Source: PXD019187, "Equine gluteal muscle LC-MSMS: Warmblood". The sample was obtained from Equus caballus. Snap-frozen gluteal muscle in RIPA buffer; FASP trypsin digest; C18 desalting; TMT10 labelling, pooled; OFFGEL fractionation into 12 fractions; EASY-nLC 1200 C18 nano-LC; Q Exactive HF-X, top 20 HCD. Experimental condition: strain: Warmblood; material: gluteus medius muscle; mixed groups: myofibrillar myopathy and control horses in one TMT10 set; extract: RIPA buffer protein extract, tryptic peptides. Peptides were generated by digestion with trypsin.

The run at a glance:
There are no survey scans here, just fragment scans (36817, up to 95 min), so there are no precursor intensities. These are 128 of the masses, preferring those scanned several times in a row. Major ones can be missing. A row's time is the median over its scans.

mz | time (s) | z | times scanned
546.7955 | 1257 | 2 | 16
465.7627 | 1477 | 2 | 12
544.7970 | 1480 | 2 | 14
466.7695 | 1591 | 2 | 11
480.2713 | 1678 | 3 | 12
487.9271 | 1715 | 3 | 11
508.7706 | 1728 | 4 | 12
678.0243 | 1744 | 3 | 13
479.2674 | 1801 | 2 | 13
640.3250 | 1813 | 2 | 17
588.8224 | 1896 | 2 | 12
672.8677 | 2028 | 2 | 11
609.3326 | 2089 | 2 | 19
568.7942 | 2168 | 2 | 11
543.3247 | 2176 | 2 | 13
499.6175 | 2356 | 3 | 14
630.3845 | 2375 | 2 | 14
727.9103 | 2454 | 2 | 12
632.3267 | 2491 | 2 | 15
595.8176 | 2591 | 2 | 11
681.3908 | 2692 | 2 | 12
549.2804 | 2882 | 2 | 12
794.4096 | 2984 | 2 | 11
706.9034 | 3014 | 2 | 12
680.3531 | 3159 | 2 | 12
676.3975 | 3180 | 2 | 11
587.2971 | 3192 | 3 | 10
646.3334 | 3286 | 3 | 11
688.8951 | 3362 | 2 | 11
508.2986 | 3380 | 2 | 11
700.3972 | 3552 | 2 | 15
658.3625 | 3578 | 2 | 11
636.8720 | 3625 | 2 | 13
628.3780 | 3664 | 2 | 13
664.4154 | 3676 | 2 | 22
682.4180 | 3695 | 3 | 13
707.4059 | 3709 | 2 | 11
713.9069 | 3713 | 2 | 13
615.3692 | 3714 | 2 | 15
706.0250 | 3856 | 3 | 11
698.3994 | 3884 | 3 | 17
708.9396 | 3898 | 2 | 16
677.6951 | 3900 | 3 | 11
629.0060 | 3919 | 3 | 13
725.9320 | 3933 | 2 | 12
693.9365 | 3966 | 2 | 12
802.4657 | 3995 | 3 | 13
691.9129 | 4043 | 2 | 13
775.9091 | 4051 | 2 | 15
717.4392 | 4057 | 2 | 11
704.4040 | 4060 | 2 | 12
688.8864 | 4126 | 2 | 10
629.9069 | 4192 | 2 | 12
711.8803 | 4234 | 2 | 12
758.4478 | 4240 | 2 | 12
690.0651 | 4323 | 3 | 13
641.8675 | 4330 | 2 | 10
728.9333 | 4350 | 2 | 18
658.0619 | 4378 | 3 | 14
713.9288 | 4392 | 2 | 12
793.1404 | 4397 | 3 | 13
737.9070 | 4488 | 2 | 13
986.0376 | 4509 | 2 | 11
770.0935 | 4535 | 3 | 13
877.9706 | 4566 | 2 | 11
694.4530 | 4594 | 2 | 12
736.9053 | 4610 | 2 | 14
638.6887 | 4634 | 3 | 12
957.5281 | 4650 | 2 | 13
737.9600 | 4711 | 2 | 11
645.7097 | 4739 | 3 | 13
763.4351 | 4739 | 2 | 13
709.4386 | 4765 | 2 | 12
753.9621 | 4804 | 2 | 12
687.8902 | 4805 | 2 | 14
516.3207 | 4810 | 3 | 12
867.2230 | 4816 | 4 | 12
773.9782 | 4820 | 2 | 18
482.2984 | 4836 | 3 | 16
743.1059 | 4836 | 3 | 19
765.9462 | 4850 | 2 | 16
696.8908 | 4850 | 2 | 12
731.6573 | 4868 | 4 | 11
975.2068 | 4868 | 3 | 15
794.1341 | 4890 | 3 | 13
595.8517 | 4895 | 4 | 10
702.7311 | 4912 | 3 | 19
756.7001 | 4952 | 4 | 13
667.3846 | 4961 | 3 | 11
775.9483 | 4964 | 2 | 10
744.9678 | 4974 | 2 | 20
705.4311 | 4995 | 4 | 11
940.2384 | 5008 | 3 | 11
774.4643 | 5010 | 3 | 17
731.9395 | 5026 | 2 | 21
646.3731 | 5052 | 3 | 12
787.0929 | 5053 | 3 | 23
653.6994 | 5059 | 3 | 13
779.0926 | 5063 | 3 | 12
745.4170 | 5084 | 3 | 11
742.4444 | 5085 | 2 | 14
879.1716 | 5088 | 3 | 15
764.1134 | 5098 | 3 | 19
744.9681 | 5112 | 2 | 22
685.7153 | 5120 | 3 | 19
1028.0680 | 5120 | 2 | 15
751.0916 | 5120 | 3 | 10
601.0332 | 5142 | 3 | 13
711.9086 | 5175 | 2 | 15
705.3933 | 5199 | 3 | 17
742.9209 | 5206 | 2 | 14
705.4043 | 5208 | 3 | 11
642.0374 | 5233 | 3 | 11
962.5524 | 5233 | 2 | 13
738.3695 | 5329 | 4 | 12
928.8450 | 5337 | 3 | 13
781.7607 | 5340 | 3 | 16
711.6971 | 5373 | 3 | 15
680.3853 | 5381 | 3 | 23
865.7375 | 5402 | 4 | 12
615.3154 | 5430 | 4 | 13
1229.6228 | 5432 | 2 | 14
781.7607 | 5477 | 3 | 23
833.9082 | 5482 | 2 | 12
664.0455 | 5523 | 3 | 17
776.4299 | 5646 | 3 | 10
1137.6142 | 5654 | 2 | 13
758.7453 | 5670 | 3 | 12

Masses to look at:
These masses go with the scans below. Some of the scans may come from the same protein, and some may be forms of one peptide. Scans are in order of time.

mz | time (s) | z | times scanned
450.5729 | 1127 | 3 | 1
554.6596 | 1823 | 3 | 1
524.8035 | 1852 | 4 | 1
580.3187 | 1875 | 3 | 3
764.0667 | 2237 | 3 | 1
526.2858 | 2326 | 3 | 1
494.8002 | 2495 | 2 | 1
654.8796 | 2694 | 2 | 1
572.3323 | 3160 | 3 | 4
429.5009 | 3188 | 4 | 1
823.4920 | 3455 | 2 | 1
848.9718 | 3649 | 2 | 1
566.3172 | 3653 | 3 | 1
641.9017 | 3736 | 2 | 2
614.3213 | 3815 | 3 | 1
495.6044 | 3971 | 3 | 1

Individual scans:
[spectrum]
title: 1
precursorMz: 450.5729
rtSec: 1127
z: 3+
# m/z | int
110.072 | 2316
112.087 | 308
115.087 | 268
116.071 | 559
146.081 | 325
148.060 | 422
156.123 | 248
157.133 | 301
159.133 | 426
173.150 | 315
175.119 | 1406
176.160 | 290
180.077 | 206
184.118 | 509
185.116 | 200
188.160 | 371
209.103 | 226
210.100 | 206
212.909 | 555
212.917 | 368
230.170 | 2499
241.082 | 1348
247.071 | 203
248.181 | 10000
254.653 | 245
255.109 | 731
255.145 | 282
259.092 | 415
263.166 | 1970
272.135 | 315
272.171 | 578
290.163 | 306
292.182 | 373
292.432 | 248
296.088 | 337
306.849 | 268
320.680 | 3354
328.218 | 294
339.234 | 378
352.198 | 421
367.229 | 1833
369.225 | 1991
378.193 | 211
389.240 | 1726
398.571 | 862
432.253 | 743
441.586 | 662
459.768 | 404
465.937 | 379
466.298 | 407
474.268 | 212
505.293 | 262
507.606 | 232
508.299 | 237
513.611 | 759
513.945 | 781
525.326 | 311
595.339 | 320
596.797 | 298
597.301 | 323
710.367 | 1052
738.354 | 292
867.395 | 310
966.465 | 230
Fragment assignments: y5 2+ 320.680, cleaved tag 230.170, immonium H 110.072, y3 369.225, y4 2+ 263.166, b1 367.229, y1 175.119, b4 710.367, y2 272.171, b1 2+ 184.118, y3-NH3 352.198, b2 466.298, a1 339.234, b3 595.339, y4 525.326, y7-NH3 867.395, immonium R-NH3 112.087, y6-NH3 738.354, y2-NH3 255.145, y4-NH3 2+ 254.653, y4-NH3 508.299, y8-NH3 966.465, y6 2+ 378.193, y3 2+ 185.116
Candidate: [TMT6plex]-HVEDDRPPR
Estimated confidence: 99%
Protein: Eukaryotic translation initiation factor 3 subunit A (EIF3A, A0A9L0TM71)

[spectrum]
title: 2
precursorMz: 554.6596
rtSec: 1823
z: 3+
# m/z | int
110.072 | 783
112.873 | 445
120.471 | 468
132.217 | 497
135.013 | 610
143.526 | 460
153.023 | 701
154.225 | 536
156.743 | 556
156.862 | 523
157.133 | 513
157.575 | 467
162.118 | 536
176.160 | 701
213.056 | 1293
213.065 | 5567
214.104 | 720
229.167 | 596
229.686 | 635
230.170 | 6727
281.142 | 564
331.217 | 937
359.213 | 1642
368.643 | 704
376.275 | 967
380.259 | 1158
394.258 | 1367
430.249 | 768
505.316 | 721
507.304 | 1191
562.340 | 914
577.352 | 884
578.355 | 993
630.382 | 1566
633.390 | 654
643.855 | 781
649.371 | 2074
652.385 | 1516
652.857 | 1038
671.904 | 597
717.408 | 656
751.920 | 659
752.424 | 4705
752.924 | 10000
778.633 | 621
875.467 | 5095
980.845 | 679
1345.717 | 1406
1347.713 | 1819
Fragment assignments: cleaved tag 230.170, y6 875.467, y4 649.371, b1 359.213, y8 2+ 652.385, b3 2+ 394.258, b5 2+ 507.304, y1 376.275, a1 331.217, y3 562.340, b8 2+ 643.855, b2 430.249, y2 505.316
Candidate: [TMT6plex]-EAK[TMT6plex]PESGEK[TMT6plex]
Estimated confidence: 99%
Protein: Smoothelin like 1 (SMTNL1, F6R563)

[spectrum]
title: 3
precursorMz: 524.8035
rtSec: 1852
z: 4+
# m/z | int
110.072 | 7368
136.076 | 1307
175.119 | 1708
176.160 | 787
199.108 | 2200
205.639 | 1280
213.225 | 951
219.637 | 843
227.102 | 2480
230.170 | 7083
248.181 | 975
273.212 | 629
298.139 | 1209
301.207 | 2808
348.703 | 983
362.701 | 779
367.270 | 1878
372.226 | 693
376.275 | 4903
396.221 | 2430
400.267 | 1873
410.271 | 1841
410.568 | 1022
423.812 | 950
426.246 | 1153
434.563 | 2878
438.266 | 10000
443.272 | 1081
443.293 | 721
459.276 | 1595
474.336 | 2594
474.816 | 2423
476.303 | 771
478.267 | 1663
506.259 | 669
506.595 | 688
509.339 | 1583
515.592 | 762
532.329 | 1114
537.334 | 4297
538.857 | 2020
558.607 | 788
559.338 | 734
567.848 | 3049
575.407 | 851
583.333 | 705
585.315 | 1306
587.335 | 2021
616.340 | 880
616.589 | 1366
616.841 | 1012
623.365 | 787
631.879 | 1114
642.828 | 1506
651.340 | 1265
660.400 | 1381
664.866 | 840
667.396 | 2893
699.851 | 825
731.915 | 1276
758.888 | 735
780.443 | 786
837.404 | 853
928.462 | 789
Fragment assignments: b2 438.266, immonium H 110.072, cleaved tag 230.170, y1 376.275, b3 537.334, y6 2+ 567.848, y8 2+ 667.396, b1 301.207, internal PE 227.102, y4 2+ 474.816, internal PE-CO 199.108, y2 2+ 367.270, a2 410.271, a3 509.339, y9 2+ 731.915, internal PEA 298.139, y5 2+ 532.329, y7 2+ 631.879, b2 2+ 219.637, y7-NH3 2+ 623.365, y10 2+ 780.443, y6-NH3 2+ 559.338, a1 273.212
Candidate: [TMT6plex]-AHVPEAQADSQK[TMT6plex]K[TMT6plex]
Estimated confidence: 99%
Protein: Smoothelin like 1 (SMTNL1, F6R563)

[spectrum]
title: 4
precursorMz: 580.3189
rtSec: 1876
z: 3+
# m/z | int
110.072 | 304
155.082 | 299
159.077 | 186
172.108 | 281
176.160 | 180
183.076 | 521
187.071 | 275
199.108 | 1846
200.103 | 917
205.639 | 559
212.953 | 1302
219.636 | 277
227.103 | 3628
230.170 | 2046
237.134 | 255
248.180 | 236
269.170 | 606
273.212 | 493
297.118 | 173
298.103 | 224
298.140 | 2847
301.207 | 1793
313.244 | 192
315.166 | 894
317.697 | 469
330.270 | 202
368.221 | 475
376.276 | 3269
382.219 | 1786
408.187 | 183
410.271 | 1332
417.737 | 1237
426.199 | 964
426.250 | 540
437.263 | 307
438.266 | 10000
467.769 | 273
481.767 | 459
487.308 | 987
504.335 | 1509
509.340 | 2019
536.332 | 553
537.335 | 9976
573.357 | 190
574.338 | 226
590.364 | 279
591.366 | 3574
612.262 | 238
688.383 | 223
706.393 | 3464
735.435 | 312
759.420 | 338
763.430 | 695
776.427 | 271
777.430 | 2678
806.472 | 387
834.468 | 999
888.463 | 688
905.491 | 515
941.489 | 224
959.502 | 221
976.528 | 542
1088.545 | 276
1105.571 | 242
Compared with scan 3, the neutral mass is about 357.25 Da lighter. Shared peaks include scan 3's b1, b2, b2 2+, b3 and y1.
Fragment assignments: b2 438.266, b3 537.335, internal PE 227.103, y3 591.366, y4 706.393, y1 376.276, internal PEA 298.140, y5 777.430, cleaved tag 230.170, a3 509.340, internal PE-CO 199.108, b1 301.207, b5 2+ 382.219, y2 504.335, a2 410.271, b6 2+ 417.737, b6 834.468, y2-NH3 487.308, internal PEAQ 426.199, internal AQ 200.103, b5 763.430, y6-NH3 888.463, b3 2+ 269.170, y7 976.528, y6 905.491, a1 273.212, b4 2+ 317.697, b7 2+ 481.767, a6 806.472, y5-H2O 759.420, a5 735.435, immonium H 110.072, internal AQ-CO 172.108, b2 2+ 219.636, y8-NH3 1088.545, internal AD 187.071, internal HV 237.134, y8 1105.571, internal PEAQAD 612.262, y4-H2O 688.383, y7-NH3 959.502, y3-H2O 573.357, internal AD-CO 159.077
Candidate: [TMT6plex]-AHVPEAQADSQK[TMT6plex]
Estimated confidence: 99%
Protein: Smoothelin like 1 (SMTNL1, F6R563)

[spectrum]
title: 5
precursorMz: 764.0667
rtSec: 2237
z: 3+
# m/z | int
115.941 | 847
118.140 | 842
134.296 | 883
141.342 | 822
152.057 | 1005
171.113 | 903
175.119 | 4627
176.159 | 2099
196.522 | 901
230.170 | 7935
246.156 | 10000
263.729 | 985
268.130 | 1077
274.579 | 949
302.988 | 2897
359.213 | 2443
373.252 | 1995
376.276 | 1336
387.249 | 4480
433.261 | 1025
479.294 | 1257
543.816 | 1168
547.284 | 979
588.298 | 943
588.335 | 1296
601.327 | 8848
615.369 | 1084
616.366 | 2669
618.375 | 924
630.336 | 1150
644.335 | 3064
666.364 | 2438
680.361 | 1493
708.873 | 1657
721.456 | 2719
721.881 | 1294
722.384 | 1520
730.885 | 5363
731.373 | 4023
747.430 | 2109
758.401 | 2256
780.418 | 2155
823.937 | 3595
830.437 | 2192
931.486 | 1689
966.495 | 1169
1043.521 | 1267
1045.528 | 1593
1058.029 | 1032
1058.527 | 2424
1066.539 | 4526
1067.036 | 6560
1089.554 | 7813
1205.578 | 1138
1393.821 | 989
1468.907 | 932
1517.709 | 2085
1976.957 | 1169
Fragment assignments: y2 246.156, b7 2+ 601.327, cleaved tag 230.170, y11 1089.554, b10 2+ 730.885, y1 175.119, b3 2+ 387.249, y7 731.373, b12 2+ 823.937, y6 644.335, b1 359.213, precursor-NH3 3+ 758.401, y8 830.437, b11 2+ 780.418, y15 1517.709, y9 931.486, b10-H2O 2+ iso1 722.384, b9 2+ 680.361, b10-H2O 2+ 721.881, b5 2+ 479.294, y17 2+ 966.495, b6 2+ 543.816, y5 547.284
Candidate: [TMT6plex]-EGK[TMT6plex]PSEDGTTVSPTAEAR
Estimated confidence: 99%
Protein: Smoothelin like 1 (SMTNL1, F6R563)

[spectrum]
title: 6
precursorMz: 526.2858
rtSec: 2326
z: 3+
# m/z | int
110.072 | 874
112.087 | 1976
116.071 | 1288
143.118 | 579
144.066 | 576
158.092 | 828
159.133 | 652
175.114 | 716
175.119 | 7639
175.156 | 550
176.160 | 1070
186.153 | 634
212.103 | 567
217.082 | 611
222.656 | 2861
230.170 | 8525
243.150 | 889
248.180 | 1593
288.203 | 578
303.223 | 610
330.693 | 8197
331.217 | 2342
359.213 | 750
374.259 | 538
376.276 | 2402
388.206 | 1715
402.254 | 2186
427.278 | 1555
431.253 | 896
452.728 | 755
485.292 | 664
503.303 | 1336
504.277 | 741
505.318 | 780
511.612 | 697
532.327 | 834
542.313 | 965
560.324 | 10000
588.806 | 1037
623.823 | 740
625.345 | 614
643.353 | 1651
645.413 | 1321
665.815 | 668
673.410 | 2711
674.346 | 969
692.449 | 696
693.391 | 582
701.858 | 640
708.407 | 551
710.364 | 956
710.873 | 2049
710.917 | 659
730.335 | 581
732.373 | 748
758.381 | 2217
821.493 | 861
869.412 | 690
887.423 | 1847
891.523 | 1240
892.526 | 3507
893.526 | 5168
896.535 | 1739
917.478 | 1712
Fragment assignments: b4 560.324, cleaved tag 230.170, y5 2+ 330.693, y1 175.119, y3 2+ 222.656, b5 673.410, b1 331.217, y6-NH3 758.381, b2 402.254, immonium R-NH3 112.087, y7-NH3 887.423, y6 2+ 388.206, b7 917.478, y5-NH3 643.353, y3-NH3 427.278, b3 503.303, a5 645.413, b4-H2O 542.313, a4 532.327, y1-NH3 158.092, y7 2+ 452.728, y11 2+ 623.823, b3-H2O 485.292, internal SE 217.082, a1 303.223, a2 374.259
Candidate: [TMT6plex]-TATGIEDSELRR
Estimated confidence: 99%
Protein: Cullin-4A (CUL4A, A0A9L0SMQ6)

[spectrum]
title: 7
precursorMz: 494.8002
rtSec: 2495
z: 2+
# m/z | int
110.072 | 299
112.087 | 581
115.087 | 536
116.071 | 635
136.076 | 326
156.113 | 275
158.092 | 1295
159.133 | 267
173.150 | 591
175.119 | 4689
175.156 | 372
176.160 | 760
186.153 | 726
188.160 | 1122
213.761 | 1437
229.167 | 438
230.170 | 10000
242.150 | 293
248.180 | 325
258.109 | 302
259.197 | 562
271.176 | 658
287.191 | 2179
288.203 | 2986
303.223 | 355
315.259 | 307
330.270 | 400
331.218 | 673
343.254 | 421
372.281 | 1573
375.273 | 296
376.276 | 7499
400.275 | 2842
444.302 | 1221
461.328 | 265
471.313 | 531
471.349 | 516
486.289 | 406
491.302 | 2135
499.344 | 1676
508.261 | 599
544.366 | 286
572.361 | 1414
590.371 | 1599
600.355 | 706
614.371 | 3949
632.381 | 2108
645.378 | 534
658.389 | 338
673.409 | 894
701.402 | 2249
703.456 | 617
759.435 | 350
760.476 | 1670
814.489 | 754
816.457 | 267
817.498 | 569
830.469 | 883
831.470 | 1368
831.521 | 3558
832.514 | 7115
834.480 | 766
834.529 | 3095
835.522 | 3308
Fragment assignments: cleaved tag 230.170, y1 175.119, b4 614.371, y2 288.203, b2 400.275, b5 701.402, b1 287.191, b3 499.344, a2 372.281, y1-NH3 158.092, a5 673.409, b6 814.489, y2-NH3 271.176, immonium R-NH3 112.087, a1 259.197, a3 471.349, precursor-NH3 2+ 486.289
Candidate: [TMT6plex]-GLVDSLR
Estimated confidence: 99%
Protein: SEC24 homolog C, COPII coat complex component (SEC24C, F6XTW3)

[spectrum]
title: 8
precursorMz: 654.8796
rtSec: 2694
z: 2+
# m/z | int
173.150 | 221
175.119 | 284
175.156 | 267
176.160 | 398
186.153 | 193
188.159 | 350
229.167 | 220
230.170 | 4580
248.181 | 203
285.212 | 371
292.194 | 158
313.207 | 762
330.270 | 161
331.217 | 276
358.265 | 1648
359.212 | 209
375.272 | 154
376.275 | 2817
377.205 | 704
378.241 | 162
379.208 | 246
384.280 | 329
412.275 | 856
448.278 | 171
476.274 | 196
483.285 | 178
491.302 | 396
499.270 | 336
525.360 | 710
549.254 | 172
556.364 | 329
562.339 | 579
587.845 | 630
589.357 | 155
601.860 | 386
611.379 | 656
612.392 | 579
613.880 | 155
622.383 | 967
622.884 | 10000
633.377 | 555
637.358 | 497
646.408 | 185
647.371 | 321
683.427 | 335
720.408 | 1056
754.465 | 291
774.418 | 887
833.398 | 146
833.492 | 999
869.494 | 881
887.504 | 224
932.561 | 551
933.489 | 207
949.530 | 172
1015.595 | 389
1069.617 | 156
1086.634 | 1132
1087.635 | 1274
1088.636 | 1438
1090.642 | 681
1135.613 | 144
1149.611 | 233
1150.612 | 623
Fragment assignments: precursor-CH4SO 2+ 622.884, cleaved tag 230.170, y1 376.275, y1-H2O 358.265, y5 720.408, y6 833.492, b7-CH4SO 869.494, b2-CH4SO 412.275, b3-CH4SO 525.360, b1 377.205, y3 562.339, b4-CH4SO 612.392, y4 633.377, y7 932.561, y2 491.302, b5-CH4SO 683.427, b6-CH4SO 754.465, b7 933.489, b2 476.274, a2 448.278, b3 589.357
Candidate: [TMT6plex]-M[Oxidation]VLSAADK[TMT6plex]
Estimated confidence: 99%
Protein: Hemoglobin subunit alpha (HBA, P01958) (or a close relative)

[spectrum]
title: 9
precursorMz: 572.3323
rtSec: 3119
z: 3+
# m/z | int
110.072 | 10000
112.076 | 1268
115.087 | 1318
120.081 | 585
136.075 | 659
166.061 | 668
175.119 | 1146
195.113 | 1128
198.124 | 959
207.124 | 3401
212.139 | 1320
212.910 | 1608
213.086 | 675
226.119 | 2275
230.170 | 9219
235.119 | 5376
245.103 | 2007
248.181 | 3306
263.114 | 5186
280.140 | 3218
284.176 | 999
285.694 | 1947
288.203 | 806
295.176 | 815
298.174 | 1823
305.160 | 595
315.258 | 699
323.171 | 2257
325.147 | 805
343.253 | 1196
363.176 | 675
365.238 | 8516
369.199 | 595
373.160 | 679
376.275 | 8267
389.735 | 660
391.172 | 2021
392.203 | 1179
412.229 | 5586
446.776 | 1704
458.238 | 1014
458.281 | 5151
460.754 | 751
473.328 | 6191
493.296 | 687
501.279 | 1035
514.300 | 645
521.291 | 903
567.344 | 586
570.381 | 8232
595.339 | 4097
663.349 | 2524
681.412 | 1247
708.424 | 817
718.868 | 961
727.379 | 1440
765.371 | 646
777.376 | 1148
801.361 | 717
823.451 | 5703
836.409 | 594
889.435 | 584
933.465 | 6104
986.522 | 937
Fragment assignments: immonium H 110.072, cleaved tag 230.170, y1 376.275, y3 570.381, y2 473.328, b5 823.451, b5 2+ 412.229, b2 458.281, b3 595.339, internal PQ 226.119, internal PPQ 323.171, y3 2+ 285.694, b3 2+ 298.174, y6 2+ 446.776, y4-NH3 681.412, b1 343.253, internal PP 195.113, internal PQ-CO 198.124, b4 708.424, b6 2+ 460.754, a1 315.258, internal DP 213.086, y5-NH3 2+ 389.735, a3 567.344
Candidate: [TMT6plex]-LDHLDPPQPPK[TMT6plex]
Estimated confidence: 99%
Protein: Coiled-coil domain containing 13 (CCDC13, F7CSR9)

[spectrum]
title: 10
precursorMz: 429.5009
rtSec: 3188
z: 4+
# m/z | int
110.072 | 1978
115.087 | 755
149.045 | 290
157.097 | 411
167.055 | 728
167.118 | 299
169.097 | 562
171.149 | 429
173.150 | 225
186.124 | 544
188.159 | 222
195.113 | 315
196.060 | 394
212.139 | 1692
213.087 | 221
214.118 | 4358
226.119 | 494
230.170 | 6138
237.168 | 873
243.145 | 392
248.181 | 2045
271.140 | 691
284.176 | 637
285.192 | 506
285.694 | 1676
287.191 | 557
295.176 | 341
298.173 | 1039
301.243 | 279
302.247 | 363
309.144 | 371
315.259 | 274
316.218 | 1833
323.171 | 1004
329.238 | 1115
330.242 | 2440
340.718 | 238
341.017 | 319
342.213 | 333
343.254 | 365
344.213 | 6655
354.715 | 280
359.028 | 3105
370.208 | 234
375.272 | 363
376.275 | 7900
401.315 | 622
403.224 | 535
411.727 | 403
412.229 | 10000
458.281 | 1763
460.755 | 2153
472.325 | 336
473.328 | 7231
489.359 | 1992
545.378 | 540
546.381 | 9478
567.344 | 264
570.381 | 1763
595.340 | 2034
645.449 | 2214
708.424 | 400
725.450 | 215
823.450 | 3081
The same neutral mass as scan 9, in a different charge state. Recurring here: scan 9's b4, b5, b5 2+, b6 2+, y1, y2, y3 and y3 2+.
Fragment assignments: b5 2+ 412.229, y1 376.275, y2 473.328, cleaved tag 230.170, b5 823.450, b6 2+ 460.755, b3 595.340, immonium H 110.072, b2 458.281, y3 570.381, y3 2+ 285.694, b3 2+ 298.173, internal PPQ 323.171, y2 2+ 237.168, b5-H2O 2+ 403.224, internal PQ 226.119, b4 708.424, b1 343.254, internal PP 195.113, internal PP-CO 167.118, b4 2+ 354.715, a1 315.259, a3 567.344, internal DP 213.087
Candidate: [TMT6plex]-LDHLDPPQPPK[TMT6plex]
Estimated confidence: 99%
Protein: Coiled-coil domain containing 13 (CCDC13, F7CSR9)

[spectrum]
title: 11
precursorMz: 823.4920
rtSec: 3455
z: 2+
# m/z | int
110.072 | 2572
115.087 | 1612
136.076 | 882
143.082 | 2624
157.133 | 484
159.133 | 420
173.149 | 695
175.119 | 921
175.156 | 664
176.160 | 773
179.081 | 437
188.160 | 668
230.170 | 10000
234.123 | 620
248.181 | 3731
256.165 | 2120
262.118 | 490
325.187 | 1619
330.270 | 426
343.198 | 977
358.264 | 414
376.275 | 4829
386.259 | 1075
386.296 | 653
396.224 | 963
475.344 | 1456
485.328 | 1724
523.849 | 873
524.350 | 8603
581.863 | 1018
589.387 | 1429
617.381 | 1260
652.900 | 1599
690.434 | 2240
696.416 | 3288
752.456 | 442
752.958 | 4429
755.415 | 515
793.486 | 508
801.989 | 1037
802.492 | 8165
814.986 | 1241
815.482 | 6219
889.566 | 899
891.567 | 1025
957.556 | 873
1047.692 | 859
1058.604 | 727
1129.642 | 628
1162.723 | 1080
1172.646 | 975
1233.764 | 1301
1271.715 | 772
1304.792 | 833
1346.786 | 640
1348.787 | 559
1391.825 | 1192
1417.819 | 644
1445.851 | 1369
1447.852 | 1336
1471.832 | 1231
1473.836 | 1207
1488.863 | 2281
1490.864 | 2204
Fragment assignments: cleaved tag 230.170, y5 2+ 524.350, y1 376.275, y10 2+ 752.958, y9 2+ 696.416, y4 690.434, y8 2+ 652.900, y2 475.344, y3 589.387, y7 1233.764, y7 2+ 617.381, precursor-NH3 2+ 814.986, y9 1391.825, y6 1162.723, y6 2+ 581.863, internal LSAA 343.198, y5 1047.692, y8 1304.792, y1-H2O 358.264
Candidate: [Acetyl]-VLSAADK[TMT6plex]TNVK[TMT6plex]
Estimated confidence: 99%
Protein: Hemoglobin subunit alpha (HBA, P01958) (or a close relative)

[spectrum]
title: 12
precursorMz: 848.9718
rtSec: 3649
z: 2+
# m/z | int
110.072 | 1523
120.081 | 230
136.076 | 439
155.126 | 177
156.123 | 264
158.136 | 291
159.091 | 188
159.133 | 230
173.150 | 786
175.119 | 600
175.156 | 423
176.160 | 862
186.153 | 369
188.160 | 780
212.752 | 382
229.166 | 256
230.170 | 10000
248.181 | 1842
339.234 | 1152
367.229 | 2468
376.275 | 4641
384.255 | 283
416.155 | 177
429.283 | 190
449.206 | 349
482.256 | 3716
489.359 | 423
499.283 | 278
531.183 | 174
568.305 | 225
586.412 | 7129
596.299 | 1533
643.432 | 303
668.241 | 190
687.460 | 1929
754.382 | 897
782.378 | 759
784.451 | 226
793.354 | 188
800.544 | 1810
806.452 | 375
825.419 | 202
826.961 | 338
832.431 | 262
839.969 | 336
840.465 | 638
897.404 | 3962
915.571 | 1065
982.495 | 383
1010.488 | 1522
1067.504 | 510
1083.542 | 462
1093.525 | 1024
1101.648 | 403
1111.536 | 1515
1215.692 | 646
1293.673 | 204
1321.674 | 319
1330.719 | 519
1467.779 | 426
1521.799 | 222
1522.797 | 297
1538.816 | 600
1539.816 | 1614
Fragment assignments: cleaved tag 230.170, y3 586.412, y1 376.275, b5 897.404, b2 482.256, b1 367.229, y4 687.460, y5 800.544, b3 596.299, immonium H 110.072, b6 1010.488, b7 1111.536, a1 339.234, y6 915.571, b7-H2O 1093.525, a4 754.382, b4 782.378, y8 1215.692, precursor-NH3 2+ 840.465, y9 1330.719, a7 1083.542, y2 489.359, y7 1101.648, a6 982.495, b5 2+ 449.206, precursor-H2O 2+ 839.969, b9 1321.674, a3 568.305, a9 1293.673, immonium W 159.091, internal DNW 416.155, internal DNWD 531.183
Candidate: [TMT6plex]-HDNWDLTPLK[TMT6plex]
Estimated confidence: 99%
Protein: Paraoxonase (PON3, A0A9L0RNJ9)

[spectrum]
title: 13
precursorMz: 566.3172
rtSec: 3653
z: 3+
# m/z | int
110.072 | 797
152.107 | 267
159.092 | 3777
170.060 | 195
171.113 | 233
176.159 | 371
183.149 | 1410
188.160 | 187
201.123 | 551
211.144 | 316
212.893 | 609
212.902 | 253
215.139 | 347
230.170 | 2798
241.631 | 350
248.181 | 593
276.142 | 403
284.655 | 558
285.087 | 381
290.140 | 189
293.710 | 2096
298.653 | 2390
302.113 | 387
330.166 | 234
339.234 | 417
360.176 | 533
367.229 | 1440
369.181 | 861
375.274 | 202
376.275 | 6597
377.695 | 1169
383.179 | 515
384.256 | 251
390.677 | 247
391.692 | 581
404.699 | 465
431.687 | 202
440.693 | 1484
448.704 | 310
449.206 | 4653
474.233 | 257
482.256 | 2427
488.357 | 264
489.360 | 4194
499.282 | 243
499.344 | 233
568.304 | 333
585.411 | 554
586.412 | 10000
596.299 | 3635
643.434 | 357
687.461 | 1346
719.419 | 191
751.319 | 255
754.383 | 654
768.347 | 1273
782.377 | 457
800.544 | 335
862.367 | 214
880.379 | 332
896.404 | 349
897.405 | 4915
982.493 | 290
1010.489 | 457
Same neutral mass as scan 12, in a different charge state and at about the same time. Recurring here: scan 12's b5, b5 2+, b6, y1, y2, y3, y4 and y5.
Fragment assignments: y3 586.412, y1 376.275, b5 897.405, b5 2+ 449.206, y2 489.360, immonium W 159.092, b3 596.299, cleaved tag 230.170, b2 482.256, b3 2+ 298.653, y3 2+ 293.710, b5-NH3 2+ 440.693, b1 367.229, internal PL-CO 183.149, y4 687.461, immonium H 110.072, a4 754.383, b4 2+ 391.692, b4-NH3 2+ 383.179, b6 1010.489, b4 782.377, a1 339.234, internal WD 302.113, b2 2+ 241.631, internal LT 215.139, y5 800.544, a3 568.304, b5-NH3 880.379, internal PL 211.144, a6 982.493, internal DLT 330.166, b3-NH3 2+ 290.140
Candidate: [TMT6plex]-HDNWDLTPLK[TMT6plex]
Estimated confidence: 99%
Protein: Paraoxonase (PON3, A0A9L0RNJ9)

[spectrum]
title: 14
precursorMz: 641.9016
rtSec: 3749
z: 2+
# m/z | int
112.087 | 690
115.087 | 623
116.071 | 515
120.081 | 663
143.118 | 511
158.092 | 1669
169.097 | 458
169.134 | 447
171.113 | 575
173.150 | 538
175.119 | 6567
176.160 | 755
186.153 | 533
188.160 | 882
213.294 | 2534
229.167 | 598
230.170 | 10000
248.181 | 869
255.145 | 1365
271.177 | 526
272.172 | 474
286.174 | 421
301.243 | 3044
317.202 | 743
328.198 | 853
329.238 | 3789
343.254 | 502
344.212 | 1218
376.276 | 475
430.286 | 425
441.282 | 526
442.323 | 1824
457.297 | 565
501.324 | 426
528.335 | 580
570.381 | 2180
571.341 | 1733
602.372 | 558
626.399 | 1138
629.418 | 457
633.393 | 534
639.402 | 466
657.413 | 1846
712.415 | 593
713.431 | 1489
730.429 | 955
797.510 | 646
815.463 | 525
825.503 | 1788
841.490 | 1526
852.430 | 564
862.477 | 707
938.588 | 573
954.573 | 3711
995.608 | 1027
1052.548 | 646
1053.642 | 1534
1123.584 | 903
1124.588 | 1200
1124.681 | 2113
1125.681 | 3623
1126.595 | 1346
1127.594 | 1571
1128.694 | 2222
Fragment assignments: cleaved tag 230.170, y1 175.119, b1 329.238, y9 954.573, a1 301.243, b3 570.381, b4 657.413, b2 442.323, b6 825.503, y1-NH3 158.092, y8 841.490, y7 713.431, y6 626.399, b8 995.608, y3-NH3 328.198, immonium R-NH3 112.087, a6 797.510, internal LG 171.113, b7 938.588, precursor-NH3 2+ 633.393, y2-NH3 271.177, y4-NH3 441.282, internal LG-CO 143.118, b4-H2O 639.402, internal PA 169.097, a4 629.418
Candidate: [TMT6plex]-VLQSPALGLR
Estimated confidence: 99%
Protein: Ras GTPase-activating-like protein IQGAP1 (IQGAP1, A0A3Q2HXB2)

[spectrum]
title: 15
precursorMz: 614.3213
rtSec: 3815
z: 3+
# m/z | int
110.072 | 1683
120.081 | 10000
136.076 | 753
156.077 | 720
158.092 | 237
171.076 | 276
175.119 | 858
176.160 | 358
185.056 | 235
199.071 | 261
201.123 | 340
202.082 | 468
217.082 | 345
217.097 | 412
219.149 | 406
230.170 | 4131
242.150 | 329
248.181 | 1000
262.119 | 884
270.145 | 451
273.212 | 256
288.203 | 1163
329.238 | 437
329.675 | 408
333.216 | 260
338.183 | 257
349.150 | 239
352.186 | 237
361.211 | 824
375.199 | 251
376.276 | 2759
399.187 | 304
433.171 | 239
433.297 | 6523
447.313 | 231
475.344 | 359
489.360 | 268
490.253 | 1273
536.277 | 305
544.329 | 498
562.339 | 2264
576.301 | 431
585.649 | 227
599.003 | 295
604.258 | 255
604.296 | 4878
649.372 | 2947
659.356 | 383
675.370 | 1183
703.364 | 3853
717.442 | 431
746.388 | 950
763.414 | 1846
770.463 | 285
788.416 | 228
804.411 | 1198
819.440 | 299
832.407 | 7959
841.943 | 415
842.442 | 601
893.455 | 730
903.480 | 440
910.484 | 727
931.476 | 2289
Fragment assignments: immonium F 120.081, b5 832.407, y2 433.297, b3 604.296, cleaved tag 230.170, b4 703.364, y4 649.372, y1 376.276, b6 931.476, y3 562.339, y5 763.414, b2 490.253, a5 804.411, a4 675.370, y5-NH3 746.388, internal FN 262.119, b1 361.211, y6-NH3 893.455, y6 910.484, y3-H2O 544.329, internal NS 202.082, a6 903.480, a3 576.301, internal SE 217.082, internal SE-H2O 199.071, a1 333.216, internal FNS 349.150
Candidate: [TMT6plex]-MENVEVFNSEGK[TMT6plex]
Estimated confidence: 99%
Protein: Uncharacterized protein (SMYD1, A0A5F5PS24)

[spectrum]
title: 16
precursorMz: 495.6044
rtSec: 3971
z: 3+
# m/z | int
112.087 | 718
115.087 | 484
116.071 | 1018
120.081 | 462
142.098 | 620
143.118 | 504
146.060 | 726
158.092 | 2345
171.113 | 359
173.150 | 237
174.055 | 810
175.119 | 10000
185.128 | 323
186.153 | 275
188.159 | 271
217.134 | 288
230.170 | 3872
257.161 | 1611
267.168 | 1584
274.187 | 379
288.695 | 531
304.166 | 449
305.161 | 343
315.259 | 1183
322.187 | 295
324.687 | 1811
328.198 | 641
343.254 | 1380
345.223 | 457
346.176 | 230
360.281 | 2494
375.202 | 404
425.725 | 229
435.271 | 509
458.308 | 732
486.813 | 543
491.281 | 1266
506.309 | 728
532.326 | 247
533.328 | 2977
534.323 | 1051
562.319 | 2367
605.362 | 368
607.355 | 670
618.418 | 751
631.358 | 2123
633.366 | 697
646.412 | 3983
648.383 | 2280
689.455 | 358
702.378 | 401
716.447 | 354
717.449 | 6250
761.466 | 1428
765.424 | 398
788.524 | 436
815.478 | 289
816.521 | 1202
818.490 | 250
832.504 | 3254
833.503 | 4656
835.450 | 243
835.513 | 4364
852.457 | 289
Fragment assignments: y1 175.119, cleaved tag 230.170, b4 562.319, y1-NH3 158.092, b3 491.281, a4 534.323, y4 506.309, immonium R-NH3 112.087, y5 607.355, y3 435.271, immonium F 120.081, b6-H2O 702.378, y7 765.424, y2-NH3 305.161, y2 322.187, y8 852.457
Candidate: [TMT6plex]-FGGAASGTTALFR
Estimated confidence: 99%
Protein: Smoothelin like 1 (SMTNL1, F6R563)

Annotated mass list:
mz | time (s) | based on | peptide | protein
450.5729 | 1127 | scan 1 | [TMT6plex]-HVEDDRPPR | EIF3A
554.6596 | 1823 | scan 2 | [TMT6plex]-EAK[TMT6plex]PESGEK[TMT6plex] | SMTNL1
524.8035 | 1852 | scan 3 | [TMT6plex]-AHVPEAQADSQK[TMT6plex]K[TMT6plex] | SMTNL1
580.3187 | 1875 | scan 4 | [TMT6plex]-AHVPEAQADSQK[TMT6plex] | SMTNL1
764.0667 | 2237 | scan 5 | [TMT6plex]-EGK[TMT6plex]PSEDGTTVSPTAEAR | SMTNL1
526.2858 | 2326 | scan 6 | [TMT6plex]-TATGIEDSELRR | CUL4A
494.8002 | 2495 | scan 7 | [TMT6plex]-GLVDSLR | SEC24C
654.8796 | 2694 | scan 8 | [TMT6plex]-M[Oxidation]VLSAADK[TMT6plex] | HBA (or a close relative)
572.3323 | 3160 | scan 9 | [TMT6plex]-LDHLDPPQPPK[TMT6plex] | CCDC13
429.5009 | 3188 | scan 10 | [TMT6plex]-LDHLDPPQPPK[TMT6plex] | CCDC13
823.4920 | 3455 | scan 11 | [Acetyl]-VLSAADK[TMT6plex]TNVK[TMT6plex] | HBA (or a close relative)
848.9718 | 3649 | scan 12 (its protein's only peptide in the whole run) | [TMT6plex]-HDNWDLTPLK[TMT6plex] | PON3 (rests on one peptide)
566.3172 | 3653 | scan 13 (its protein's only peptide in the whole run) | [TMT6plex]-HDNWDLTPLK[TMT6plex] | PON3 (rests on one peptide)
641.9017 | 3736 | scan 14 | [TMT6plex]-VLQSPALGLR | IQGAP1
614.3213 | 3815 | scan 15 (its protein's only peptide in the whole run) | [TMT6plex]-MENVEVFNSEGK[TMT6plex] | SMYD1 (rests on one peptide)
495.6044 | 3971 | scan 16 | [TMT6plex]-FGGAASGTTALFR | SMTNL1

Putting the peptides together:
- Scans 2, 3, 4, 5 and 16: 5 peptides of Smoothelin like 1 (SMTNL1, F6R563). These scans cover residues 5-22, 139-147, 201-213 and 347-359 of its 485 residues.
- Scans 8 and 11: 2 peptides of Hemoglobin subunit alpha (HBA, P01958). These scans cover residues 1-12 of its 142 residues.